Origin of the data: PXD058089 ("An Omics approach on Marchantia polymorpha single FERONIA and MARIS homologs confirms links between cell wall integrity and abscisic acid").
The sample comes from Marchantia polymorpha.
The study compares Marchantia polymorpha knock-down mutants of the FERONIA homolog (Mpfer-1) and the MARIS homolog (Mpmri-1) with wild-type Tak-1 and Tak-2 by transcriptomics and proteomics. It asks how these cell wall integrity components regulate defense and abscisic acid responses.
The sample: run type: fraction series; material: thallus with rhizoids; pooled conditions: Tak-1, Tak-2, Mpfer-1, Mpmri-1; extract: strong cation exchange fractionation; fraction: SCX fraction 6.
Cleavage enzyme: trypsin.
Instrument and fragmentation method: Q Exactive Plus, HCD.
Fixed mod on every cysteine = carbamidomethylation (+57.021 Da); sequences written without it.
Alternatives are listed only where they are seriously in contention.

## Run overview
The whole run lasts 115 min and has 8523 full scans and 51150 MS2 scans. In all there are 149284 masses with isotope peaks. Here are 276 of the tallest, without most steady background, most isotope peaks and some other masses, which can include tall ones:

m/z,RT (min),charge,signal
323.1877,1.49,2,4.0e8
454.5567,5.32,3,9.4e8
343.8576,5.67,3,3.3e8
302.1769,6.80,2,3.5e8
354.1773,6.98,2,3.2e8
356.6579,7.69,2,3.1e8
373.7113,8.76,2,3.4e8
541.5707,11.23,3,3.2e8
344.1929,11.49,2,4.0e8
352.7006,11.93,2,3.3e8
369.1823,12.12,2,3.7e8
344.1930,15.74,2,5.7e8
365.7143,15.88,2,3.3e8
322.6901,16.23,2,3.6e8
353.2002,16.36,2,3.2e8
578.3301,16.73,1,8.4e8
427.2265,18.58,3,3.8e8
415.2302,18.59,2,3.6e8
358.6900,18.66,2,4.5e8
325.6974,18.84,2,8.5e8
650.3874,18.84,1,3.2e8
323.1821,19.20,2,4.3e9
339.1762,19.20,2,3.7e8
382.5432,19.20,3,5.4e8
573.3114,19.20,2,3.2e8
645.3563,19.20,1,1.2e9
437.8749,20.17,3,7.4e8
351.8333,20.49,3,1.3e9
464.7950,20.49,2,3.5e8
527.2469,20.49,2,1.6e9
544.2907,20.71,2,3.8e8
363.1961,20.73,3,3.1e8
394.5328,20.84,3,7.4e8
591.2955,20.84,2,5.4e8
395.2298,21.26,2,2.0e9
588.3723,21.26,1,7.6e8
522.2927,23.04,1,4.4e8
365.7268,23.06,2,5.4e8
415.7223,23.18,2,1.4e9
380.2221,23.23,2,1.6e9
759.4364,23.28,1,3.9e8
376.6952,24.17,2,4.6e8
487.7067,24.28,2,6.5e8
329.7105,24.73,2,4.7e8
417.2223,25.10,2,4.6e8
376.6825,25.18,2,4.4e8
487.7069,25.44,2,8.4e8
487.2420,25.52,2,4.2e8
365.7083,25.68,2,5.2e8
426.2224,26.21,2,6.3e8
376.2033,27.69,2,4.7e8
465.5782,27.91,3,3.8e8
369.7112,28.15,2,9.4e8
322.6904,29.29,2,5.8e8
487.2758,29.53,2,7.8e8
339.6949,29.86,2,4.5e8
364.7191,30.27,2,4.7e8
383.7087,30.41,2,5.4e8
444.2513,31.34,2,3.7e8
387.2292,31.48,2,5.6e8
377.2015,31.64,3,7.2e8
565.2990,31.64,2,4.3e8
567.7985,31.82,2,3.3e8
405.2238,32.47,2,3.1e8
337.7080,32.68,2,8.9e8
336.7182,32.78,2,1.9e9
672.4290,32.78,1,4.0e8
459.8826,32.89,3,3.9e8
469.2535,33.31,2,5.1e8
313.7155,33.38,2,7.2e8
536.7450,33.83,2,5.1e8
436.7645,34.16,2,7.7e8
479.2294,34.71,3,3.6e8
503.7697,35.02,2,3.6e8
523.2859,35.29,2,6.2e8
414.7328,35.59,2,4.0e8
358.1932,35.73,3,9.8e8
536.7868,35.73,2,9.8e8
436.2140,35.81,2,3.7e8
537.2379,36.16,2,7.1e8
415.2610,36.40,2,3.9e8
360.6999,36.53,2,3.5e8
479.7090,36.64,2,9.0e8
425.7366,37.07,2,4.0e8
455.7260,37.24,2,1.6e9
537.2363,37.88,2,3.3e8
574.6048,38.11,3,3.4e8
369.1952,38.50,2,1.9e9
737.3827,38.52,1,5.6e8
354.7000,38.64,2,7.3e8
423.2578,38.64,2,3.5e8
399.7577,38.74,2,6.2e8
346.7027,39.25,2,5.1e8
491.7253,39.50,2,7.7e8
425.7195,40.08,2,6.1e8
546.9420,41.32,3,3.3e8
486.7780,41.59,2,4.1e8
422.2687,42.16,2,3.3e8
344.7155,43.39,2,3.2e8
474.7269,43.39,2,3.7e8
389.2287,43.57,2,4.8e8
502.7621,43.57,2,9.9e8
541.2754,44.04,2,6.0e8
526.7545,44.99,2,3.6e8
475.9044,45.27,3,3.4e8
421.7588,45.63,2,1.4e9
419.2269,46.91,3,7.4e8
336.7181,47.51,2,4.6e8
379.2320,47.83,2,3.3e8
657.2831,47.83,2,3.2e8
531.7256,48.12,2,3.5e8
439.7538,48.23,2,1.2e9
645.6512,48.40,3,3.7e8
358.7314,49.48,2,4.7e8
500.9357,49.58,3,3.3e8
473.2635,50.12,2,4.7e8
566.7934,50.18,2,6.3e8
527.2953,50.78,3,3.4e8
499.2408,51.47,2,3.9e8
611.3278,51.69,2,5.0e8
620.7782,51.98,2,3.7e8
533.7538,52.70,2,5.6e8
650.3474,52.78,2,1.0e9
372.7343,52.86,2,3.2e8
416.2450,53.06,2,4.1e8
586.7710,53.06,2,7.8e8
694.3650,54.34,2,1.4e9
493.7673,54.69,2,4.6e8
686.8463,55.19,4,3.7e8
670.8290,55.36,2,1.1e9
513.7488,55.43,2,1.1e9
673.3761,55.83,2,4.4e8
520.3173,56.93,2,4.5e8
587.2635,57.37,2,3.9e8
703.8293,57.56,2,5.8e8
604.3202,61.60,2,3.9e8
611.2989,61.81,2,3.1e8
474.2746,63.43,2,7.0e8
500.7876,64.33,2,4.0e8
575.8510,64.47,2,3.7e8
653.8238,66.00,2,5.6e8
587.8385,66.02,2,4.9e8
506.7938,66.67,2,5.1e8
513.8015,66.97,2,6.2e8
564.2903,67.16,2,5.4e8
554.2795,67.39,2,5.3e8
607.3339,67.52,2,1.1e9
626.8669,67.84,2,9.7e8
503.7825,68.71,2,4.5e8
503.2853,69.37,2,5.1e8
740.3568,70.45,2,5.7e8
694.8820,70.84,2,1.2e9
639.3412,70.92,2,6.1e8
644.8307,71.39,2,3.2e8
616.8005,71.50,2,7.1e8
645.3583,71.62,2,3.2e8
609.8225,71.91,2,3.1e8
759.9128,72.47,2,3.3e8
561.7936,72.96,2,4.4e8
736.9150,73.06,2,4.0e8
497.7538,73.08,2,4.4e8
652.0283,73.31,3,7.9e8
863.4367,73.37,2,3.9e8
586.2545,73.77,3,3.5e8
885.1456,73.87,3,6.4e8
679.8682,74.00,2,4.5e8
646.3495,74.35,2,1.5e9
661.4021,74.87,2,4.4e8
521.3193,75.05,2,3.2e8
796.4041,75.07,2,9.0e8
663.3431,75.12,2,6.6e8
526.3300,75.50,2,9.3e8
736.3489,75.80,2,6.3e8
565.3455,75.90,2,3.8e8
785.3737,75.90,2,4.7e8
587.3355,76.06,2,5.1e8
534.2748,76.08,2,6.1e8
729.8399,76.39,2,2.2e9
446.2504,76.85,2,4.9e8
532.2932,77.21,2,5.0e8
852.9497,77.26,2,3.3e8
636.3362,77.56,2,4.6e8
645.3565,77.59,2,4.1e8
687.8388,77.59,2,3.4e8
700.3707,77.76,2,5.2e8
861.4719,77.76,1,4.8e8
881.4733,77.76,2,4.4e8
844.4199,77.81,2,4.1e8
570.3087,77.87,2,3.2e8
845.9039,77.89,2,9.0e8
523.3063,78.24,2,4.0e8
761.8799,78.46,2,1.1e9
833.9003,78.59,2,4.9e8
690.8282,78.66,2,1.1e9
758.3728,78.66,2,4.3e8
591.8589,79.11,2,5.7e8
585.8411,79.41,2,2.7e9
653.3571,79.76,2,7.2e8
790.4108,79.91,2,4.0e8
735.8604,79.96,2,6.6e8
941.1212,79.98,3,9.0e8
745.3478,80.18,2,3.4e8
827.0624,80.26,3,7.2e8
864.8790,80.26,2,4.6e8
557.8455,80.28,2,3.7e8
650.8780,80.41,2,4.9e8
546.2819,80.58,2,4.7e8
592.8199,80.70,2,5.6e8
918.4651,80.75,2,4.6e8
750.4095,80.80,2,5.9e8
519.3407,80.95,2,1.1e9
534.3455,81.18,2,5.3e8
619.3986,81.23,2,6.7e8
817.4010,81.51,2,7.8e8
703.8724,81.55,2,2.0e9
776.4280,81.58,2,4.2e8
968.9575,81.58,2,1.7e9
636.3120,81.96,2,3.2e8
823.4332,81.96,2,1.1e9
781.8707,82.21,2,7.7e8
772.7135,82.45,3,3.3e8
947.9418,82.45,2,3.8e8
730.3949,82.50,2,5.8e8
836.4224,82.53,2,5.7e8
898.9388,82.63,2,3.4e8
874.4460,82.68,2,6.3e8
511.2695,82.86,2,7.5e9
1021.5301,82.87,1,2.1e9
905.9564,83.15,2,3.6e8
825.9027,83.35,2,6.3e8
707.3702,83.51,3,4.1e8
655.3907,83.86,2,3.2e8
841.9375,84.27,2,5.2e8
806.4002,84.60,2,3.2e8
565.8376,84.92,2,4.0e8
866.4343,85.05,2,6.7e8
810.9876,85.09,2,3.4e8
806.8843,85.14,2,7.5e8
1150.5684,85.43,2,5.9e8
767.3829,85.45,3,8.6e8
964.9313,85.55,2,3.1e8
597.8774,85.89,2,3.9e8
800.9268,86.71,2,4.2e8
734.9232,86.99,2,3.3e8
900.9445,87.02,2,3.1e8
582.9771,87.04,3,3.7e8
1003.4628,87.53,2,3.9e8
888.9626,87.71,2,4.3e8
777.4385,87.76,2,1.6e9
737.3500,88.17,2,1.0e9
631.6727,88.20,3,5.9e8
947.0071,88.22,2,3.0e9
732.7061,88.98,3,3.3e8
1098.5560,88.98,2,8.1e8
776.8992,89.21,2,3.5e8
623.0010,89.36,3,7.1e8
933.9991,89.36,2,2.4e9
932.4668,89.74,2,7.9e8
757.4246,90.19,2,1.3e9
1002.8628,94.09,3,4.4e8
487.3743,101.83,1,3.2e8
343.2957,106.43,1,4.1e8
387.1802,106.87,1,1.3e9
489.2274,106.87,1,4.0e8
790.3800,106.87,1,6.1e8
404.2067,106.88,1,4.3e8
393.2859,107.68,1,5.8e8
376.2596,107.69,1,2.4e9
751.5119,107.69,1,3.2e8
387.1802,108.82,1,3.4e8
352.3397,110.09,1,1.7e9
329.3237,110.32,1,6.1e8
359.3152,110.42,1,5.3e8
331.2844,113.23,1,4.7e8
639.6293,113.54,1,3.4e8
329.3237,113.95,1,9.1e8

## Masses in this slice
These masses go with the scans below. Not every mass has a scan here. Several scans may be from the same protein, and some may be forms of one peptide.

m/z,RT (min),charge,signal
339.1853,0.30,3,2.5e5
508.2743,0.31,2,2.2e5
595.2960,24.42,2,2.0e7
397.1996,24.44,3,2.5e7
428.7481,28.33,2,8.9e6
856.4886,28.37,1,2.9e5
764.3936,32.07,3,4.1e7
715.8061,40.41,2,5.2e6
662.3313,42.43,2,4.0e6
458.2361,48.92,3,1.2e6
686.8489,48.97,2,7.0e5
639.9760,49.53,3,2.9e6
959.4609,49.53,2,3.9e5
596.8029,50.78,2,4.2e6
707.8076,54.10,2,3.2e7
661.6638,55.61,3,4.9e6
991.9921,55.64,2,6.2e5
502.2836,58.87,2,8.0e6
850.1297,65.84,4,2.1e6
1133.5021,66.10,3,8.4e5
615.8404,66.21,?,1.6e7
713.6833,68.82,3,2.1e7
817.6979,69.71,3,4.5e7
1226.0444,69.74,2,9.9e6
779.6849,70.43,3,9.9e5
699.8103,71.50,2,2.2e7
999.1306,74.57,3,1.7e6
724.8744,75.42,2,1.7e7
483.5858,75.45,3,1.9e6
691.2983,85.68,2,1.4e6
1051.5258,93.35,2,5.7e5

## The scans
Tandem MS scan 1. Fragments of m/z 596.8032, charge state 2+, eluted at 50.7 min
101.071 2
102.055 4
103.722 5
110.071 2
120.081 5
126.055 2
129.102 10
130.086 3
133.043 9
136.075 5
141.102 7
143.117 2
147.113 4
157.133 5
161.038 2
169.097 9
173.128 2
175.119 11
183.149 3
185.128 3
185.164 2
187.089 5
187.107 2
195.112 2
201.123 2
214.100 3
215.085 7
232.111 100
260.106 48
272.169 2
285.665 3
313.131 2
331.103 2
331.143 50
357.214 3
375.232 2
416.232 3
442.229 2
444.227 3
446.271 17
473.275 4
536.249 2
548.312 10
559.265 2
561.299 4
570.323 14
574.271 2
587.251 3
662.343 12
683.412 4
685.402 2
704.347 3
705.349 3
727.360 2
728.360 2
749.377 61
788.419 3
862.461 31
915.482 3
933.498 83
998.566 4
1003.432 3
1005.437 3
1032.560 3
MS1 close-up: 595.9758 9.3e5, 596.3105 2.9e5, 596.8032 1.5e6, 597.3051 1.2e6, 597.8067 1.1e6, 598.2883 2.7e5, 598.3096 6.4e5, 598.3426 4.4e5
Putative peptide: CVAISTDASLR (confidence 99%)
From: H(+)-exporting diphosphatase (AXG93_4689s1650, A0A176WKK0)
Fragment assignments:
a1	133.04
internal AI-CO	157.13
internal IS-CO	173.13
y1	175.12
internal AI	185.13
internal IS	201.12
a2	232.11
b2	260.11
b3-H2O	313.13
b3	331.14
y3	375.23
a4	416.23
b4	444.23
y4	446.27
y5	561.30
y6	662.34
y7	749.38
y8	862.46
y9-H2O	915.48
y9	933.50
y10	1032.56
Another precursor seems to contribute: KIDPESGM[Oxidation]EVLPPTGAK/3 at m/z 595.64, with y1 147.11, b3 357.21, y6 570.32, b7 727.36, b9 1003.43

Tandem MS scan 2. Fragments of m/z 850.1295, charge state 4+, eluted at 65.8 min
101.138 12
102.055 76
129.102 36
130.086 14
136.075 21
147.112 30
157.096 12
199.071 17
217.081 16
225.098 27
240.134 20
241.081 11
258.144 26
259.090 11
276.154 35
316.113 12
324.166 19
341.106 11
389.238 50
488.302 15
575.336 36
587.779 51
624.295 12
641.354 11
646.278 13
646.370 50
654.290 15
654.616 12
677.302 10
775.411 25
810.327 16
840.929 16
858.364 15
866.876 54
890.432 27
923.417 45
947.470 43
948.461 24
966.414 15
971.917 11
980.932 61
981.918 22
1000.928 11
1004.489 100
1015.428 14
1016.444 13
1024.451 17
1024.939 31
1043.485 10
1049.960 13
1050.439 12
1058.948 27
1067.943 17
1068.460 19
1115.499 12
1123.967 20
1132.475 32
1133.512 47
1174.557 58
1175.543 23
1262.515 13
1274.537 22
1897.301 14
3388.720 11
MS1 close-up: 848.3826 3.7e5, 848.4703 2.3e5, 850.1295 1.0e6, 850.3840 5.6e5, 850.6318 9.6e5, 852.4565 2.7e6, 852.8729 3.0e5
Putative peptide: VGGGSSSNGNKN[Deamidated]GHSDYLLDSSEEGGDEASVIEK selected as M+1 (confidence 65%) / VGGGSSSNGN[Deamidated]KNGHSDYLLDSSEEGGDEASVIEK selected as M+1 (confidence 15%) / VGGGSSSN[Deamidated]GNKNGHSDYLLDSSEEGGDEASVIEK selected as M+1 (confidence 10%)
From: H(+)-exporting diphosphatase (AXG93_4689s1650, A0A176WKK0)
Fragment assignments (best match):
imm(E)	102.06
a2	129.10
y1-NH3	130.09
imm(Y)	136.08
y1	147.11
b2	157.10
internal SE-H2O	199.07
internal SE	217.08
internal HS	225.10
internal EE-H2O	241.08
y2-H2O	258.14
internal EE	259.09
y2	276.15
internal EEG	316.11
y3	389.24
y4	488.30
y5	575.34
b8	646.28
y6	646.37
b20+++	654.29
y7	775.41
b17++	810.33
b18-NH3++	858.36
b18++	866.88
y8	890.43
b19++	923.42
y9	947.47
b20-H2O++	971.92
b20++	980.93
y10	1004.49
b21-H2O++	1015.43
b21++	1024.45
b22-H2O++	1058.95
b23-NH3++	1123.97
b23++	1132.48
y11	1133.51

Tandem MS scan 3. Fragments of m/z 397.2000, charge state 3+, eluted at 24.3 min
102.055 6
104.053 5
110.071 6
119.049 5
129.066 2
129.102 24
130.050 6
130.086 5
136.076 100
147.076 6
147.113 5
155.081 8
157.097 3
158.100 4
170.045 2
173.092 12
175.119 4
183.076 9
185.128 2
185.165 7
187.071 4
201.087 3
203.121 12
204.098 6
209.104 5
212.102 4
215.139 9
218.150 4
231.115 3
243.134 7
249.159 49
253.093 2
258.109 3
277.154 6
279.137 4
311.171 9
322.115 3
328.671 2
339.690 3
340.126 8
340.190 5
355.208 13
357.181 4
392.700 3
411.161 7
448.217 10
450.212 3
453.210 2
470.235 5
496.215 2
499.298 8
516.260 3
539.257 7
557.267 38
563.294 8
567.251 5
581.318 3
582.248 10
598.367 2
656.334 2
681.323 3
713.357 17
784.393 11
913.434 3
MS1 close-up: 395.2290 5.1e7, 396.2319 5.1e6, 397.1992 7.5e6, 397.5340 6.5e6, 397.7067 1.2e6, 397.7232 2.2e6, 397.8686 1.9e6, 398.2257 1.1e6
Putative peptide: YIEAGVSDHAK (confidence 99%)
From: H(+)-exporting diphosphatase (AXG93_4689s1650, A0A176WKK0)
Fragment assignments:
imm(E)	102.06
imm(H)	110.07
internal AG	129.07
y1-H2O	129.10
y1-NH3	130.09
imm(Y)	136.08
y1	147.11
internal GV	157.10
internal EA-CO	173.09
internal EA-H2O	183.08
internal EA	201.09
internal HA	209.10
internal IE-CO	215.14
y2	218.15
internal IE	243.13
a2	249.16
internal DH	253.09
internal EAG	258.11
b2	277.15
y5++	279.14
internal SDH-H2O	322.12
y6++	328.67
internal SDH	340.13
y3	355.21
y7++	357.18
y8++	392.70
internal SDHA	411.16
y9-H2O++	448.22
y4-NH3	453.21
y4	470.24
y5-H2O	539.26
y5	557.27
y6	656.33
y7	713.36
y8	784.39
y9	913.43

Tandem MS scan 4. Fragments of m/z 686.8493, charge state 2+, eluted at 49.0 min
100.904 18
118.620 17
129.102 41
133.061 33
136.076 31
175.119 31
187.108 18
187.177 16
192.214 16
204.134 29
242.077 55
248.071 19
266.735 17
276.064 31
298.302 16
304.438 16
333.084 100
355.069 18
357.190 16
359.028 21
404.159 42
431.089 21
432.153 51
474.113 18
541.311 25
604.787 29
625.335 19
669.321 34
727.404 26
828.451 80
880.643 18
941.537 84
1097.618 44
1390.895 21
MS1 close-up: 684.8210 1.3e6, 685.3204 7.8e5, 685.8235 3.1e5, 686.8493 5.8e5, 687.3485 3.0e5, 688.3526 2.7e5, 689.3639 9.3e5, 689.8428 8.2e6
Putative peptide: DCGVLTSVHTVGK (confidence 99%)
From: PWWP domain-containing protein (AXG93_3309s1480, A0A176W5S8)
Fragment assignments:
y1-H2O	129.10
y2-NH3	187.11
y2	204.13
a2	248.07
b2	276.06
b3	333.08
a4	404.16
b4	432.15
y5	541.31
b12-H2O++	604.79
y7	727.40
y8	828.45
y9	941.54
y11	1097.62

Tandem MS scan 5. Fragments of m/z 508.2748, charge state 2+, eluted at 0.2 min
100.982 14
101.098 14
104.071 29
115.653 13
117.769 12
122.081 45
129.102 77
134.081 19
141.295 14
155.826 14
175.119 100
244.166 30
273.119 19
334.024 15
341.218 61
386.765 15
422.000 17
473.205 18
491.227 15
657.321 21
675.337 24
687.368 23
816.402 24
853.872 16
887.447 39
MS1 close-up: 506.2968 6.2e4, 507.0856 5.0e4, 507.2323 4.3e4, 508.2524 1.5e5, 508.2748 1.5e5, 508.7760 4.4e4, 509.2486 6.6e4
Putative peptide: KAEATSSPPK (confidence 99%)
From: PWWP domain-containing protein (AXG93_3309s1480, A0A176W5S8)
Fragment assignments:
y1-H2O	129.10
y2	244.17
y3	341.22
b7-H2O	657.32
b7	675.34
y7	687.37
y8	816.40
y9	887.45

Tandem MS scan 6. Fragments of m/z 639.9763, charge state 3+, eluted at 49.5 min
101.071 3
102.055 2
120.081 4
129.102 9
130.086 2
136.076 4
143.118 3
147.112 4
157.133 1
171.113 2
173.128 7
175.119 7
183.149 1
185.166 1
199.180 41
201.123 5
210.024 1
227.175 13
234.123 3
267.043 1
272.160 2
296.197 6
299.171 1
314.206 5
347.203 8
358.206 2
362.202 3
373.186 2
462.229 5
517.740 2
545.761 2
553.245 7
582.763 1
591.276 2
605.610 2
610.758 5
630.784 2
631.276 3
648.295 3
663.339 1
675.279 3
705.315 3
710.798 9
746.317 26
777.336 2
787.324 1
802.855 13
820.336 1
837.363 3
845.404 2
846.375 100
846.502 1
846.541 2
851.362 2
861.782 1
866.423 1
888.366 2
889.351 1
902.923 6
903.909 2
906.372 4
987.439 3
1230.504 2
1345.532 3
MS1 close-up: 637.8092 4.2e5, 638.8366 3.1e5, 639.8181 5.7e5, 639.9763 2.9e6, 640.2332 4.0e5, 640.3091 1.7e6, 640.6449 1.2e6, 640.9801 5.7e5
Putative peptide: LISIAAEDREDQDDTAR (confidence 99%)
From: PWWP domain-containing protein (AXG93_3309s1480, A0A176W5S8)
Fragment assignments:
imm(Q)	101.07
imm(E)	102.06
internal IS-CO	173.13
y1	175.12
a2	199.18
internal IS	201.12
b2	227.18
internal SIA	272.16
b3-H2O	296.20
b3	314.21
y3	347.20
y4	462.23
y9++	553.25
y10++	610.76
y11++	675.28
y6	705.32
y12++	710.80
y13++	746.32
y14++	802.86
y7	820.34
y15-H2O++	837.36
y15++	846.38
y16++	902.92

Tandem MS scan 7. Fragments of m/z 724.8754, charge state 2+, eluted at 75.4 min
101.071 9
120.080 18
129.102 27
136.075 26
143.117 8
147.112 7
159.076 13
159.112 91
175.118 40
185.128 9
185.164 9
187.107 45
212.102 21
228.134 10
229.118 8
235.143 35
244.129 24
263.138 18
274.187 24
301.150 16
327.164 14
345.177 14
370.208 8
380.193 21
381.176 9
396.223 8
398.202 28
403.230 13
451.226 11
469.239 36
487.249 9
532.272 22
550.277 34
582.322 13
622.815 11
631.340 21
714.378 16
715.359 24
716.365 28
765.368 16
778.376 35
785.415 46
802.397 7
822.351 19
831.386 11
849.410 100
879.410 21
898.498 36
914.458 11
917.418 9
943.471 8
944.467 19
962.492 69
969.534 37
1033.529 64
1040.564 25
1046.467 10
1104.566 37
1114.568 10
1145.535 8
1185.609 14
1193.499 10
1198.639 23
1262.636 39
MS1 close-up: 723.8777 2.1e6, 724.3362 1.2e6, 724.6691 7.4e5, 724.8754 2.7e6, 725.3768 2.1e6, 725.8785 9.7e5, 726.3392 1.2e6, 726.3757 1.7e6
Putative peptide: SVGTAALAM[Oxidation]VEEVR (confidence 99%)
From: H(+)-exporting diphosphatase (AXG93_4689s1650, A0A176WKK0)
Fragment assignments:
internal GT	159.08
a2	159.11
y1	175.12
internal AL	185.13
b2	187.11
internal VE	229.12
b3	244.13
y2	274.19
internal GTAA	301.15
b4-H2O	327.16
b4	345.18
b5-H2O	398.20
y3	403.23
b6-H2O	469.24
b6	487.25
y4	532.27
b7-H2O	582.32
y12-H2O++	622.82
y5	631.34
y6-CH4SO	714.38
p-NH3++	716.37
y6	778.38
y7-CH4SO	785.42
y7	849.41
y8-CH4SO	898.50
y8	962.49
y9-CH4SO	969.53
y9	1033.53
y10-CH4SO	1040.56
y10	1104.57
y12-CH4SO	1198.64
y12	1262.64

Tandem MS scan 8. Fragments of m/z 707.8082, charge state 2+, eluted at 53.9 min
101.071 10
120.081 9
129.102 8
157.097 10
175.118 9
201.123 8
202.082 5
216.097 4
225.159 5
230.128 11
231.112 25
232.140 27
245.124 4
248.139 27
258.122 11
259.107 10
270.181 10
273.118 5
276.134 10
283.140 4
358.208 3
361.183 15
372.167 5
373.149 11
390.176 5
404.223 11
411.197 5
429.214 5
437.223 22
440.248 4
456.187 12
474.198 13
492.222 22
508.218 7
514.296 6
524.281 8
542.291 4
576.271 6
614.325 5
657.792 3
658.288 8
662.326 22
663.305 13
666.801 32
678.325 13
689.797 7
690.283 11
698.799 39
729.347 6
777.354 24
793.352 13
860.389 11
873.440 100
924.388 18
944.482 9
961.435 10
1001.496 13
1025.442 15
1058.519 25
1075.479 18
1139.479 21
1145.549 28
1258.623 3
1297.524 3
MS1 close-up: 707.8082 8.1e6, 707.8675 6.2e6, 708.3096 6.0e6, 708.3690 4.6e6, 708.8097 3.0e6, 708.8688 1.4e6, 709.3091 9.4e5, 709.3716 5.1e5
Putative peptide: QFNTM[Oxidation]DGIMEGR (confidence 75%) / QFNTMDGIM[Oxidation]EGR (confidence 25%)
From: H(+)-exporting diphosphatase (AXG93_4689s1650, A0A176WKK0)
Fragment assignments (best match):
a1	101.07
imm(F)	120.08
y1	175.12
y2	232.14
a2	248.14
b2-H2O	258.12
b2-NH3	259.11
b2	276.13
y3	361.18
b3-H2O	372.17
b3-NH3	373.15
b3	390.18
b4-NH3	474.20
y4	492.22
y6	662.33
p-H2O++	698.80
y7	777.35
y8-CH4SO	860.39
y8	924.39
y9-CH4SO	961.44
y9	1025.44
y10-CH4SO	1075.48
y10	1139.48
Another precursor seems to contribute: GVLSGGAPLSGDTQR/2 at m/z 707.87, with b2 157.10, b3 270.18, y3 404.22, b7 542.29, y5 576.27, y6 663.31, y8 873.44, y9 944.48, y10 1001.50, y11 1058.52, y12 1145.55

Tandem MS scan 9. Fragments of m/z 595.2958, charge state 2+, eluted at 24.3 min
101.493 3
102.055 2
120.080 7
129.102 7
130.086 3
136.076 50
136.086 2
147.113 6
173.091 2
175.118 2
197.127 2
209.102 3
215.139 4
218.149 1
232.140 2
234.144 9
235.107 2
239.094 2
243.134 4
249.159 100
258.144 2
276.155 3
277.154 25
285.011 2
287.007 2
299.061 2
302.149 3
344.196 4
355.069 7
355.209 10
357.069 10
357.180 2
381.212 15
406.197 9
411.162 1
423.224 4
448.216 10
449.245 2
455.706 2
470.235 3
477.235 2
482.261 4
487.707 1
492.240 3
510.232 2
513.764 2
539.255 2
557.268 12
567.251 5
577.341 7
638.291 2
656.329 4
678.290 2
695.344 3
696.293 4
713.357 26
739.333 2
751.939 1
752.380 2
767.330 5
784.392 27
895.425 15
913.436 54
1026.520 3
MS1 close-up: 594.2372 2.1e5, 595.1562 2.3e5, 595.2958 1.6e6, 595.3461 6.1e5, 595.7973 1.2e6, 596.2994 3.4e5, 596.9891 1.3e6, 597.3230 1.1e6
The same neutral mass as scan 3, in a different charge state and at about the same time. Shared peaks include that scan's y3, y4, y5, y6, y7, y7++, y8 and y9.
Putative peptide: YIEAGVSDHAK (confidence 99%)
From: H(+)-exporting diphosphatase (AXG93_4689s1650, A0A176WKK0)
Fragment assignments:
imm(E)	102.06
y1-H2O	129.10
y1-NH3	130.09
imm(Y)	136.08
y1	147.11
internal HA	209.10
internal IE-CO	215.14
y2	218.15
internal IE	243.13
a2	249.16
b2	277.15
y3	355.21
y7++	357.18
b3	406.20
internal SDHA	411.16
y9-H2O++	448.22
y4	470.24
b4	477.24
y10++	513.76
y5-H2O	539.26
y5	557.27
y6	656.33
y7-H2O	695.34
y7	713.36
y8	784.39
y9-H2O	895.43
y9	913.44
y10	1026.52

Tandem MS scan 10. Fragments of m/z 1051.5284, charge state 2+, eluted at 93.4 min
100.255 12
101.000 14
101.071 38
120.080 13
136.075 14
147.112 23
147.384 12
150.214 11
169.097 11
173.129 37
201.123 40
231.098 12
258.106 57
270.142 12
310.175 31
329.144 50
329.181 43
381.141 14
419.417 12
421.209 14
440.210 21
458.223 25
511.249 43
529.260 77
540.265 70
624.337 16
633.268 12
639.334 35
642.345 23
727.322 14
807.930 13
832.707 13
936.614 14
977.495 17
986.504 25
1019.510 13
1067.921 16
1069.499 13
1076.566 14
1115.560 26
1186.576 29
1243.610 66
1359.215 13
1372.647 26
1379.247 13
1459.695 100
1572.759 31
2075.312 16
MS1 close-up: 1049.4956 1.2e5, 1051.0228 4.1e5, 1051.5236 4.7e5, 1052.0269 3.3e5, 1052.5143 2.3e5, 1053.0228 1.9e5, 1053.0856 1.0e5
Putative peptide: SIQEAISEGAESFLVTEYK selected as M+1 (confidence 90%)
From: H(+)-exporting diphosphatase (AXG93_4689s1650, A0A176WKK0)
Fragment assignments:
imm(Q)	101.07
imm(F)	120.08
imm(Y)	136.08
y1	147.11
a2	173.13
b2	201.12
internal TE	231.10
internal QE	258.11
y2	310.18
internal QEA	329.14
b3	329.18
y3-H2O	421.21
b4-H2O	440.21
b4	458.22
b5-H2O	511.25
b5	529.26
y4	540.27
b6-H2O	624.34
y5	639.33
b6	642.35
y8	986.50
y9	1115.56
y11	1243.61
y12	1372.65
y13	1459.70
y14	1572.76

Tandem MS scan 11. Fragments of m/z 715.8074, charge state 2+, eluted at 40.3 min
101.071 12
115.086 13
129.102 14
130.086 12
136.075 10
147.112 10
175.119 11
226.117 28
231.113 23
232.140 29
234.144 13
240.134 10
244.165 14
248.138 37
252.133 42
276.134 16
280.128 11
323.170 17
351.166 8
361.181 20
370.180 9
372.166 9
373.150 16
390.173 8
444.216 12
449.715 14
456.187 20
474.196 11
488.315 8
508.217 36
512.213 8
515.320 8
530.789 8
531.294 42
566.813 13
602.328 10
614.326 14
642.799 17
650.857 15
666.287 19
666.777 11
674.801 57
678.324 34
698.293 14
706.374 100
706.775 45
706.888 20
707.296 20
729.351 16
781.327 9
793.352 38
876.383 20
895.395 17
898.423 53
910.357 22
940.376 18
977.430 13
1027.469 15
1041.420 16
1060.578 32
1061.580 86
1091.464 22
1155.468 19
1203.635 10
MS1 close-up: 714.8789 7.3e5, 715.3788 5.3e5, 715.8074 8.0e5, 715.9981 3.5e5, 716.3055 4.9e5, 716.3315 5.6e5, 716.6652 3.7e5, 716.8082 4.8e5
Putative peptide: QFNTM[Oxidation]DGIM[Oxidation]EGR (confidence 99%)
From: H(+)-exporting diphosphatase (AXG93_4689s1650, A0A176WKK0)
Fragment assignments:
a1	101.07
y1	175.12
y2	232.14
a2	248.14
b2	276.13
y3	361.18
b3-H2O	372.17
b3-NH3	373.15
b3	390.17
y4-CH4SO	444.22
b4-NH3	474.20
y4	508.22
y9-H2O++	512.21
y6-CH4SO	614.33
y6	678.32
p-NH3++	707.30
y7-CH4SO	729.35
y7	793.35
y8-CH4SO	876.38
y8	940.38
y9-CH4SO	977.43
y9	1041.42
y10	1155.47

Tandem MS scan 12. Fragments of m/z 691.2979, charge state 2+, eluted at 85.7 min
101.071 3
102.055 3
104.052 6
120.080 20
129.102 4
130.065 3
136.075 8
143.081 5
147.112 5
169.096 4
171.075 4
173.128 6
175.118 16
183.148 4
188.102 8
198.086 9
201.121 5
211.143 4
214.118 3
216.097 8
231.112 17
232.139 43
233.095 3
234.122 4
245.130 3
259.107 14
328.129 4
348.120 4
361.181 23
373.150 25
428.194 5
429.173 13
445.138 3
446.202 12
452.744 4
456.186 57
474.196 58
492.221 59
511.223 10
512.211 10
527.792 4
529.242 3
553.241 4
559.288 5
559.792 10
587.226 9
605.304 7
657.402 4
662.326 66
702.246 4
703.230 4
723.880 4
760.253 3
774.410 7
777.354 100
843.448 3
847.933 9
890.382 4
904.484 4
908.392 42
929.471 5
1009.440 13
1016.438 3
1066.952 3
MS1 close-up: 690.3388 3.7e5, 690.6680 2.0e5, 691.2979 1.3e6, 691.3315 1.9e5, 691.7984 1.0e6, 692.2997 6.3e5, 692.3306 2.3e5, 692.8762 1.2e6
Compared with scan 11, the neutral mass is about 49.02 Da lighter. Shared peaks include that scan's y1, y2 and y3.
Putative peptide: [Gln->pyro-Glu]-QFNTMDGIMEGR (confidence 99%)
From: H(+)-exporting diphosphatase (AXG93_4689s1650, A0A176WKK0)
Fragment assignments:
imm(Q)	101.07
imm(E)	102.06
imm(M)	104.05
imm(F)	120.08
y1	175.12
internal NT-CO	188.10
internal NT-H2O	198.09
internal NT	216.10
a2	231.11
y2	232.14
internal TM	233.10
internal IM	245.13
b2	259.11
internal TMD	348.12
y3	361.18
b3	373.15
a4	446.20
b4-H2O	456.19
b4	474.20
y4	492.22
y10-H2O++	553.24
b5-H2O	587.23
y5	605.30
y6	662.33
b6-H2O	702.25
b6-NH3	703.23
b7-NH3	760.25
y7	777.35
y8	908.39
y9	1009.44

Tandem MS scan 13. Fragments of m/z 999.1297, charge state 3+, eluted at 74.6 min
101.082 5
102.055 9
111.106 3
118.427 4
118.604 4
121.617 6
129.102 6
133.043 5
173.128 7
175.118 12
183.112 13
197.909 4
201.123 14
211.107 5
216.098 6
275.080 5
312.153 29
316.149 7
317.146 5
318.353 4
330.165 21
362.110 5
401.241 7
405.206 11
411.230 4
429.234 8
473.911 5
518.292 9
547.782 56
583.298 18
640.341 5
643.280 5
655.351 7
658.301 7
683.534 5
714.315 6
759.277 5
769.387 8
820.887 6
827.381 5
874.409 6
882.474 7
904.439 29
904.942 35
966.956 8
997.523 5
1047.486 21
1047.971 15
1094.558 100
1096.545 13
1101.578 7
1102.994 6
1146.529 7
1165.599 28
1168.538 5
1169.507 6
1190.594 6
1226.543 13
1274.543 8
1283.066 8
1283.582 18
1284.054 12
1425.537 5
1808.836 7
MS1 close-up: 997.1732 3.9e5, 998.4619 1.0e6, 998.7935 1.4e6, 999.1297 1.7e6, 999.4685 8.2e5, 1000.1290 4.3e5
Putative peptide: LSEVNDNQGNDPASCNLAPDLNHITER selected as M+2 (confidence 95%)
From: Protein kinase domain-containing protein (AXG93_3943s1050, A0A176WD77)
Fragment assignments:
imm(E)	102.06
imm(C(cam))	133.04
a2	173.13
y1	175.12
b2-H2O	183.11
b2	201.12
internal CN	275.08
b3-H2O	312.15
internal SEV	316.15
b3	330.17
internal SCN	362.11
a4	401.24
y3	405.21
b4	429.23
y4	518.29
y9++	547.78
y10++	583.30
y5	655.35
b6	658.30
y6	769.39
y7	882.47
y16++	904.44
y16++ M+1	904.94
y19++	1047.49
y9	1094.56
y20-NH3++	1102.99
y10	1165.60
y21++	1168.54
y23-NH3++	1274.54
y23++	1283.07

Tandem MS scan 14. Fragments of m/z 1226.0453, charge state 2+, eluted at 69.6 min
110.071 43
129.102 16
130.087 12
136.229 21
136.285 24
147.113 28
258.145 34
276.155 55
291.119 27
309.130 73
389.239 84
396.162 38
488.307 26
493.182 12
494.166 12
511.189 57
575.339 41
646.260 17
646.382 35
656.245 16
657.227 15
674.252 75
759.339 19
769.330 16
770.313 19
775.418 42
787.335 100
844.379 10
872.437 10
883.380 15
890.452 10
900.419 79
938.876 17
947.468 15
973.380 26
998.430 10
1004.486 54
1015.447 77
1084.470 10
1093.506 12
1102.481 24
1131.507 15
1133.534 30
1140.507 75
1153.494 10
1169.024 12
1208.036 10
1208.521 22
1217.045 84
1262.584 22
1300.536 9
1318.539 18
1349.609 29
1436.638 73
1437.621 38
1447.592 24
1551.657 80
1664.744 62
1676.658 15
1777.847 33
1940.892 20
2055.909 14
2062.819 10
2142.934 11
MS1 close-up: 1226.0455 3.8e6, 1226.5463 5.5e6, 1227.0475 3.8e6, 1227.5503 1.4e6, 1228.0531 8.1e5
Putative peptide: NGHSDYLLDSSEEGGDEASVIEK (confidence 99%)
From: H(+)-exporting diphosphatase (AXG93_4689s1650, A0A176WKK0)
Fragment assignments:
imm(H)	110.07
y1-H2O	129.10
y1-NH3	130.09
y1	147.11
y2-H2O	258.15
y2	276.16
b3-H2O	291.12
b3	309.13
y3	389.24
b4	396.16
y4	488.31
b5-H2O	493.18
b5-NH3	494.17
b5	511.19
y5	575.34
a6	646.26
y6	646.38
b6-H2O	656.25
b6-NH3	657.23
b6	674.25
a7	759.34
b7-H2O	769.33
b7-NH3	770.31
y7	775.42
b7	787.34
y8-H2O	872.44
y8	890.45
b8	900.42
b18++	938.88
y9	947.47
b19-H2O++	973.38
y10	1004.49
b9	1015.45
b10-H2O	1084.47
b10	1102.48
y21-H2O++	1131.51
y11	1133.53
y21++	1140.51
y22++	1169.02
p-H2O++	1217.05
y12	1262.58
b12-H2O	1300.54
b12	1318.54
y13	1349.61
y14	1436.64
b13	1447.59
y15	1551.66
y16	1664.74
b16	1676.66
y17	1777.85
y18	1940.89
y19	2055.91
y20	2142.93

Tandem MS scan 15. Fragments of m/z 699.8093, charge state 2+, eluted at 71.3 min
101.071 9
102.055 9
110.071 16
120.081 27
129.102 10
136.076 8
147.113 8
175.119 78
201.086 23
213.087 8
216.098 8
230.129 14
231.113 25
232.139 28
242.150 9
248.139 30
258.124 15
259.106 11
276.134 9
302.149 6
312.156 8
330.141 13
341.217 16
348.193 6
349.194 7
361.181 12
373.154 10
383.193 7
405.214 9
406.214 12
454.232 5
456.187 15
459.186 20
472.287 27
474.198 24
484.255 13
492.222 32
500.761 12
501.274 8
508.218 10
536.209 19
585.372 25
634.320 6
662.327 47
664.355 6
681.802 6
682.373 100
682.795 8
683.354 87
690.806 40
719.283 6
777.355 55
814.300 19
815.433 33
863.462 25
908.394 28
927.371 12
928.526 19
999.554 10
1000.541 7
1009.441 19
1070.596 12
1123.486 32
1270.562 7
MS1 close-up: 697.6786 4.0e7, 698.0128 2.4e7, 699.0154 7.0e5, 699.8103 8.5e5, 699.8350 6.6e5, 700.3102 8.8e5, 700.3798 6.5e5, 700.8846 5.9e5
Against scan 12, this peptide measures about 17.02 Da heavier. The peaks in common include that scan's y1, y2, y3, y4, y6, y7, y8 and y9. Moved by the same mass: scan 12's b2 to 276.13.
Putative peptide: QFNTMDGIMEGR (confidence 99%)
From: H(+)-exporting diphosphatase (AXG93_4689s1650, A0A176WKK0)
Fragment assignments:
a1	101.07
imm(E)	102.06
imm(F)	120.08
y1	175.12
internal NT	216.10
y2	232.14
a2	248.14
b2-H2O	258.12
b2-NH3	259.11
b2	276.13
y3	361.18
b3-NH3	373.15
b4-NH3	474.20
y4	492.22
y6	662.33
p-H2O++	690.81
b6-H2O	719.28
y7	777.36
y8	908.39
y9	1009.44
y10	1123.49
y11	1270.56

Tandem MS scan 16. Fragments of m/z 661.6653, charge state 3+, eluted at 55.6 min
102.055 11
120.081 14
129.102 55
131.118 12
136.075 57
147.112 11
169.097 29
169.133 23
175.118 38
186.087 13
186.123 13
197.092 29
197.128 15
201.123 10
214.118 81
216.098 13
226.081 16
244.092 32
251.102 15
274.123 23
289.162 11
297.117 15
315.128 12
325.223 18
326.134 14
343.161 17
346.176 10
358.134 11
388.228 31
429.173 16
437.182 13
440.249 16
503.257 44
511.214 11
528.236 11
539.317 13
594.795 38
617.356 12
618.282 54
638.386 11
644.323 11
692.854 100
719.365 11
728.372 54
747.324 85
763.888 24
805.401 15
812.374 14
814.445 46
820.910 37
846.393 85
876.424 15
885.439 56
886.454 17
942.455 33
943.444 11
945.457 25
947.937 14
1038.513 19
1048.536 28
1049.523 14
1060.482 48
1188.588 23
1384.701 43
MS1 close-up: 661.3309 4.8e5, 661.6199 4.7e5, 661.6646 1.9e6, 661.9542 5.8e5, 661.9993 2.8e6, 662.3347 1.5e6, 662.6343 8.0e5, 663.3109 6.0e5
Putative peptide: VNENAAPVKDVVEDDVNR (confidence 99%)
From: PWWP domain-containing protein (AXG93_3309s1480, A0A176W5S8)
Fragment assignments:
imm(E)	102.06
internal AP	169.10
internal PV-CO	169.13
y1	175.12
internal NA	186.09
a2	186.12
b2-NH3	197.09
internal PV	197.13
b2	214.12
internal NE-CO	216.10
internal NE-H2O	226.08
internal NE	244.09
y2	289.16
internal ENA-H2O	297.12
internal ENA	315.13
internal PVK	325.22
b3-NH3	326.13
b3	343.16
internal NEN	358.13
y3	388.23
internal NENA	429.17
internal PVKD	440.25
y4	503.26
b5-NH3	511.21
b5	528.24
internal PVKDV	539.32
y10++	594.80
y5	618.28
internal PVKDVV	638.39
y11++	644.32
y12++	692.85
y13-H2O++	719.37
y13++	728.37
y6	747.32
y14++	763.89
y15++	820.91
y7	846.39
y16-H2O++	876.42
y16++	885.44
y17++	942.46
y8	945.46
b10	1038.51
y9	1060.48
y10	1188.59
y12	1384.70

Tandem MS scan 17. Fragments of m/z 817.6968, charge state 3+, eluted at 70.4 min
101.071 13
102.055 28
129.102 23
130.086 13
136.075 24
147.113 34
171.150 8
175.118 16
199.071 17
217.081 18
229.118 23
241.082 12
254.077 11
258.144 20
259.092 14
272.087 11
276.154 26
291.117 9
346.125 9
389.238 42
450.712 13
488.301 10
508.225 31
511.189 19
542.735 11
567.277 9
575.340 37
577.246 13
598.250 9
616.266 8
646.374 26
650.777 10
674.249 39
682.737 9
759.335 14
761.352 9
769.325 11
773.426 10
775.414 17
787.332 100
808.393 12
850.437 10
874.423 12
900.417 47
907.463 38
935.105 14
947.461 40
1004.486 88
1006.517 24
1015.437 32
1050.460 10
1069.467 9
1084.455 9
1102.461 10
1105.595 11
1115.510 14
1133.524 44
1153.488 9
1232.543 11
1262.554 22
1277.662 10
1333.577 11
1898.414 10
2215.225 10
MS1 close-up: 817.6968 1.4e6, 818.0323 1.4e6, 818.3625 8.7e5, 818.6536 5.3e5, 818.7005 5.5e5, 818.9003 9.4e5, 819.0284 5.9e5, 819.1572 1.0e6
Same neutral mass as scan 14, at another charge. The peaks in common include that scan's y3, y4, y5, y6, y7, y9, y10 and y11.
Putative peptide: NGHSDYLLDSSEEGGDEASVIEK (confidence 99%)
From: H(+)-exporting diphosphatase (AXG93_4689s1650, A0A176WKK0)
Fragment assignments:
imm(E)	102.06
y1-H2O	129.10
y1-NH3	130.09
imm(Y)	136.08
y1	147.11
internal SE-H2O	199.07
internal SE	217.08
internal LD	229.12
internal EE-H2O	241.08
y2-H2O	258.14
internal EE	259.09
y2	276.15
b3-H2O	291.12
internal SEE	346.13
y3	389.24
b8++	450.71
y4	488.30
b9++	508.23
b5	511.19
b10-H2O++	542.74
y5	575.34
y6	646.37
b12-H2O++	650.78
b6	674.25
a7	759.34
b7-H2O	769.33
y7	775.41
b7	787.33
b8	900.42
y9	947.46
y10	1004.49
b9	1015.44
b10-H2O	1084.46
b10	1102.46
y11-H2O	1115.51
y11	1133.52
y12	1262.55

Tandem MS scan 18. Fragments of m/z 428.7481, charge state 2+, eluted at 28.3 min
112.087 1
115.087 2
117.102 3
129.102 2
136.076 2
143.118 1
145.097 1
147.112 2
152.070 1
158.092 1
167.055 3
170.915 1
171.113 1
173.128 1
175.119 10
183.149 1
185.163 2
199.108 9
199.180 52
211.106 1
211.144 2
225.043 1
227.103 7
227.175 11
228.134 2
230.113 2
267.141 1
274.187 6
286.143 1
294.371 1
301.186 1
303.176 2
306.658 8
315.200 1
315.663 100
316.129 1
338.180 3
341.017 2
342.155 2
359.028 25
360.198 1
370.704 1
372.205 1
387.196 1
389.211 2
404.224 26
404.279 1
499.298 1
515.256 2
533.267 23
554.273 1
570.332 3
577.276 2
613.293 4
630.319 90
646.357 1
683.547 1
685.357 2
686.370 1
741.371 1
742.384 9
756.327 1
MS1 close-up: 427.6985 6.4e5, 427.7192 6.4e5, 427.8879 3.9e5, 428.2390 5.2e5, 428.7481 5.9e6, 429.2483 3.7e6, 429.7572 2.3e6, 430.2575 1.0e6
Putative peptide: LLPETQR (confidence 99%)
From: K Homology domain-containing protein (Mp_4g06200, A0AAF6B6X2)
Fragment assignments:
imm(R-NH3)	112.09
y1-NH3	158.09
y1	175.12
internal LP-CO	183.15
internal PE-CO	199.11
a2	199.18
internal LP	211.14
internal PE	227.10
b2	227.18
internal TQ	230.11
y2	303.18
y5-H2O++	306.66
y5++	315.66
y6++	372.21
y3-NH3	387.20
y3	404.22
y4-H2O	515.26
y4	533.27
y5-NH3	613.29
y5	630.32

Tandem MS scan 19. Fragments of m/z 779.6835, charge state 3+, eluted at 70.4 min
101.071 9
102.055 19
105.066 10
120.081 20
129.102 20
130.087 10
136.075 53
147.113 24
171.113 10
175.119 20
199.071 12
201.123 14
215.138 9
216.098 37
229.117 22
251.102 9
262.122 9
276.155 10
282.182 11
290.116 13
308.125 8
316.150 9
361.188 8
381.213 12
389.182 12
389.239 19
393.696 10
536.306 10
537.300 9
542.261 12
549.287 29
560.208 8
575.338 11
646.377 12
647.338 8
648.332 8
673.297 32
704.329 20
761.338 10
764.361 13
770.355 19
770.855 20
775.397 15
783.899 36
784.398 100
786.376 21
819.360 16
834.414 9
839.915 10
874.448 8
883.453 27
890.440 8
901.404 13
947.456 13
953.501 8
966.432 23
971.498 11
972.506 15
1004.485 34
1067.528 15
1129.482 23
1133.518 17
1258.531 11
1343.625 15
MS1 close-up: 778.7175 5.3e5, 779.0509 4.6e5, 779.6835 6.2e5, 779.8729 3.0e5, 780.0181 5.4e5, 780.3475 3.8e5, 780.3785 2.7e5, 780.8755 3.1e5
Compared with scan 17, the neutral mass is about 114.04 Da lighter. Shared peaks include that scan's y1, y2, y3, y5, y6, y9, y10 and y11. Shifted by that mass, divided by the ion's charge: scan 17's b6 to 560.21 (b5 here), b7 to 673.30 (b6 here), b8 to 786.38 (b7 here), b8++ to 393.70 (b7++ here), b9 to 901.40 (b8 here).
Putative peptide: GHSDYLLDSSEEGGDEASVIEK (confidence 99%)
From: H(+)-exporting diphosphatase (AXG93_4689s1650, A0A176WKK0)
Fragment assignments:
imm(E)	102.06
y1-H2O	129.10
y1-NH3	130.09
imm(Y)	136.08
y1	147.11
y2	276.16
internal LDS	316.15
y3	389.24
b7++	393.70
b5	560.21
y5	575.34
y6	646.38
b6	673.30
b7	786.38
y8	890.44
b8	901.40
y9	947.46
y10	1004.49
y11	1133.52

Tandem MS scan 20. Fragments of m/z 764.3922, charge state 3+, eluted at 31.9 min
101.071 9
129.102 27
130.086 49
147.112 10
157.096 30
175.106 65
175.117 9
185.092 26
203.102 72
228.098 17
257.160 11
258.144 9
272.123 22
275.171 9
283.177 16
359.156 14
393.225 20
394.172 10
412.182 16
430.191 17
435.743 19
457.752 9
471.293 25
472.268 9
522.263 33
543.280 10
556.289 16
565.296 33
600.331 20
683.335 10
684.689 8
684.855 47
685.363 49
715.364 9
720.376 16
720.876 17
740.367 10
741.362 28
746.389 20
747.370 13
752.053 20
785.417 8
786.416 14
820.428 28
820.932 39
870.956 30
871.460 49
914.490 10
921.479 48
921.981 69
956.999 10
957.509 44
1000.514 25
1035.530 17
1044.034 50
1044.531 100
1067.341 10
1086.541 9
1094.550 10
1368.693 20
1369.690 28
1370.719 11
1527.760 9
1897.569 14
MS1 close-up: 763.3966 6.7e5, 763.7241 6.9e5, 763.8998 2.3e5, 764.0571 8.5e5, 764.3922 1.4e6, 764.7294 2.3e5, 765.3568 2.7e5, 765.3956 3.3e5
Putative peptide: TTSSATTISAPGKGDAKDEPVQK selected as M+2 (confidence 99%)
From: C2H2-type domain-containing protein (AXG93_2294s1380, A0A176WEI8)
Fragment assignments:
imm(Q)	101.07
y1-H2O	129.10
y1-NH3	130.09
y1	147.11
a2	175.11
b2-H2O	185.09
b2	203.10
y2-H2O	257.16
y2-NH3	258.14
b3-H2O	272.12
y2	275.17
internal PGK	283.18
b4-H2O	359.16
b5-H2O	430.19
y8++	457.75
y4	471.29
y5	600.33
y13++	684.86
y6	715.36
y14++	720.38
y14++ M+1	720.88
y16++	820.43
y16++ M+1	820.93
y17++	870.96
y17++ M+1	871.46
y8	914.49
y18++	921.48
y18++ M+1	921.98
y19++	957.00
y19++ M+1	957.51
y20++	1000.51
y21-NH3++	1035.53
y21++	1044.03
y21++ M+1	1044.53
y10	1086.54
y22++	1094.55
y13	1368.69
y13 M+1	1369.69

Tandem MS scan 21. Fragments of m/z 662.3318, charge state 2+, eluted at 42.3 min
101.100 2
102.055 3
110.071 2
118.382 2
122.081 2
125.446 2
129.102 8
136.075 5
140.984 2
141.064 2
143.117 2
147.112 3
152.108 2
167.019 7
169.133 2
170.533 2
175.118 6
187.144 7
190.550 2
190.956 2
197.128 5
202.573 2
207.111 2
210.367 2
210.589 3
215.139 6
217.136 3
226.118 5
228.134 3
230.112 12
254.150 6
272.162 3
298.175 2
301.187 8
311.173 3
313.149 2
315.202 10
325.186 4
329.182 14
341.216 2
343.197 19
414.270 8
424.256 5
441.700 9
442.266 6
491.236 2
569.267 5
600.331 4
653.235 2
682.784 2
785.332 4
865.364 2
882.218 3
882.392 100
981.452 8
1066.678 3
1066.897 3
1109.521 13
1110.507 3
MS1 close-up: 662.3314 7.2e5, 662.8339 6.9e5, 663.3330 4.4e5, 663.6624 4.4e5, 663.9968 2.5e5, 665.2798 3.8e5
Putative peptide: LTGAVPSEYGSSR (confidence 99%)
From: Protein kinase domain-containing protein (AXG93_3943s1050, A0A176WD77)
Fragment assignments:
imm(E)	102.06
imm(Y)	136.08
y1	175.12
a2	187.14
b2-H2O	197.13
b2	215.14
internal GAV	228.13
internal TGA	230.11
b3-H2O	254.15
b3	272.16
a4	315.20
b4-H2O	325.19
internal TGAV	329.18
b4	343.20
a5	414.27
b5-H2O	424.26
y8++	441.70
b5	442.27
y9++	491.24
y5	569.27
y8-NH3	865.36
y8	882.39
y9	981.45
y11	1109.52

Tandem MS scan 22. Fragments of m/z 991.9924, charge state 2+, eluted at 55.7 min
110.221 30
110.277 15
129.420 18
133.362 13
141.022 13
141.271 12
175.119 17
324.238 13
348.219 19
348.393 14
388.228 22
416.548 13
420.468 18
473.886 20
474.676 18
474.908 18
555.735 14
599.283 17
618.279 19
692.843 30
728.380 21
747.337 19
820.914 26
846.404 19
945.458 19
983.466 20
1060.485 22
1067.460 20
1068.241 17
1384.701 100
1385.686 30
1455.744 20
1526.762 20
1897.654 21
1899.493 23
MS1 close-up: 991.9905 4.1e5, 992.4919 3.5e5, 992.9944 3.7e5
Same neutral mass as scan 16, in a different charge state and at about the same time. The peaks in common include scan 16's y6, y7, y8, y9, y12, y12++, y13++ and y15++.
Putative peptide: VNENAAPVKDVVEDDVNR (confidence 99%)
From: PWWP domain-containing protein (AXG93_3309s1480, A0A176W5S8)
Fragment assignments:
y1	175.12
y3	388.23
b6	599.28
y5	618.28
y12++	692.84
y13++	728.38
y6	747.34
y15++	820.91
y7	846.40
y8	945.46
p-NH3++	983.47
y9	1060.49
y12	1384.70
y13	1455.74
y14	1526.76

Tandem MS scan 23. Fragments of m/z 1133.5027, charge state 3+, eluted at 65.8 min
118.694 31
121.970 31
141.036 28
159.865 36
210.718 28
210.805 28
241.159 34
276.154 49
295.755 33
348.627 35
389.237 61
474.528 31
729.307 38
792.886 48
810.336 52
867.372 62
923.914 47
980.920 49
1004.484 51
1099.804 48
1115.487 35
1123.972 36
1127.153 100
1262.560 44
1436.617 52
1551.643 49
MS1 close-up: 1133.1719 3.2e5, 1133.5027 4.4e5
Putative peptide: VGGGSSSNGNKN[Deamidated]GHSDYLLDSSEEGGDEASVIEK selected as M+2 (confidence 25%) / VGGGSSSN[Deamidated]GNKNGHSDYLLDSSEEGGDEASVIEK selected as M+2 (confidence 25%) / VGGGSSSNGN[Deamidated]KNGHSDYLLDSSEEGGDEASVIEK selected as M+2 (confidence 5%)
From: H(+)-exporting diphosphatase (AXG93_4689s1650, A0A176WKK0), if the peptide is right
Fragment assignments (best match):
y2	276.15
y3	389.24
b17++	810.34
b20++	980.92
y10	1004.48
y33+++	1099.80
b23-NH3++	1123.97
p-NH3+++	1127.15
y12	1262.56
y14	1436.62
y15	1551.64

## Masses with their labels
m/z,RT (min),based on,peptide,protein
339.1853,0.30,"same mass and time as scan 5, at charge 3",KAEATSSPPK,PWWP domain-containing protein (A0A176W5S8)
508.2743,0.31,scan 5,KAEATSSPPK,PWWP domain-containing protein (A0A176W5S8)
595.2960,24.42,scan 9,YIEAGVSDHAK,H(+)-exporting diphosphatase (A0A176WKK0)
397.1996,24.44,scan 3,YIEAGVSDHAK,H(+)-exporting diphosphatase (A0A176WKK0)
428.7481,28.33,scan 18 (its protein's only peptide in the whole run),LLPETQR,K Homology domain-containing protein (A0AAF6B6X2) (rests on one peptide)
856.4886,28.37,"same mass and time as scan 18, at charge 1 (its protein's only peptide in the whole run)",LLPETQR,K Homology domain-containing protein (A0AAF6B6X2) (rests on one peptide)
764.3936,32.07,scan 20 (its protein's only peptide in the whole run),TTSSATTISAPGKGDAKDEPVQK selected as M+2,C2H2-type domain-containing protein (A0A176WEI8) (rests on one peptide)
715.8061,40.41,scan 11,QFNTM[Oxidation]DGIM[Oxidation]EGR,H(+)-exporting diphosphatase (A0A176WKK0)
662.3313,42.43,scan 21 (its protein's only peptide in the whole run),LTGAVPSEYGSSR,Protein kinase domain-containing protein (A0A176WD77) (rests on one peptide)
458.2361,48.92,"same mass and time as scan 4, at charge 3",DCGVLTSVHTVGK,PWWP domain-containing protein (A0A176W5S8)
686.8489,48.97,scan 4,DCGVLTSVHTVGK,PWWP domain-containing protein (A0A176W5S8)
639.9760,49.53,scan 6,LISIAAEDREDQDDTAR,PWWP domain-containing protein (A0A176W5S8)
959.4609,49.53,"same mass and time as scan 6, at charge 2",LISIAAEDREDQDDTAR,PWWP domain-containing protein (A0A176W5S8)
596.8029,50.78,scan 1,CVAISTDASLR,H(+)-exporting diphosphatase (A0A176WKK0)
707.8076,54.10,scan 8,QFNTM[Oxidation]DGIMEGR (site uncertain),H(+)-exporting diphosphatase (A0A176WKK0)
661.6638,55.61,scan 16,VNENAAPVKDVVEDDVNR,PWWP domain-containing protein (A0A176W5S8)
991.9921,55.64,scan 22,VNENAAPVKDVVEDDVNR,PWWP domain-containing protein (A0A176W5S8)
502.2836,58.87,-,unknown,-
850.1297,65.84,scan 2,VGGGSSSNGNKN[Deamidated]GHSDYLLDSSEEGGDEASVIEK selected as M+1 (uncertain),H(+)-exporting diphosphatase (A0A176WKK0)
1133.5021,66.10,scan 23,VGGGSSSNGNKN[Deamidated]GHSDYLLDSSEEGGDEASVIEK selected as M+2 (only a guess),"H(+)-exporting diphosphatase (A0A176WKK0), if the peptide is right"
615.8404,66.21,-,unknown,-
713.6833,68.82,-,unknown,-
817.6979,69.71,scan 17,NGHSDYLLDSSEEGGDEASVIEK,H(+)-exporting diphosphatase (A0A176WKK0)
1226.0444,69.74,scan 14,NGHSDYLLDSSEEGGDEASVIEK,H(+)-exporting diphosphatase (A0A176WKK0)
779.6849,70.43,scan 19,GHSDYLLDSSEEGGDEASVIEK,H(+)-exporting diphosphatase (A0A176WKK0)
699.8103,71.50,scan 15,QFNTMDGIMEGR,H(+)-exporting diphosphatase (A0A176WKK0)
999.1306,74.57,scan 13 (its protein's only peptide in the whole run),LSEVNDNQGNDPASCNLAPDLNHITER selected as M+2,Protein kinase domain-containing protein (A0A176WD77) (rests on one peptide)
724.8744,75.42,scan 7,SVGTAALAM[Oxidation]VEEVR,H(+)-exporting diphosphatase (A0A176WKK0)
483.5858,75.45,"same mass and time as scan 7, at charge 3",SVGTAALAM[Oxidation]VEEVR,H(+)-exporting diphosphatase (A0A176WKK0)
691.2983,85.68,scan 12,[Gln->pyro-Glu]-QFNTMDGIMEGR,H(+)-exporting diphosphatase (A0A176WKK0)
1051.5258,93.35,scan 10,SIQEAISEGAESFLVTEYK selected as M+1,H(+)-exporting diphosphatase (A0A176WKK0)

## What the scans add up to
- Scans 1, 2, 3, 7, 8, 9, 10, 11, 12, 14, 15, 17 and 19: 8 peptides of H(+)-exporting diphosphatase (AXG93_4689s1650, A0A176WKK0). These scans cover residues 38-71, 74-92, 595-608, 610-621, 629-639 and 695-705 of its 766 residues. Scan 23 may belong here too.
- Scans 4, 5, 6, 16 and 22: 4 peptides of PWWP domain-containing protein (AXG93_3309s1480, A0A176W5S8). These scans cover residues 275-284, 415-431, 767-784 and 797-809 of its 918 residues.
- Scans 13 and 21: 2 peptides of Protein kinase domain-containing protein (AXG93_3943s1050, A0A176WD77). These scans cover residues 463-475 and 938-964 of its 1167 residues.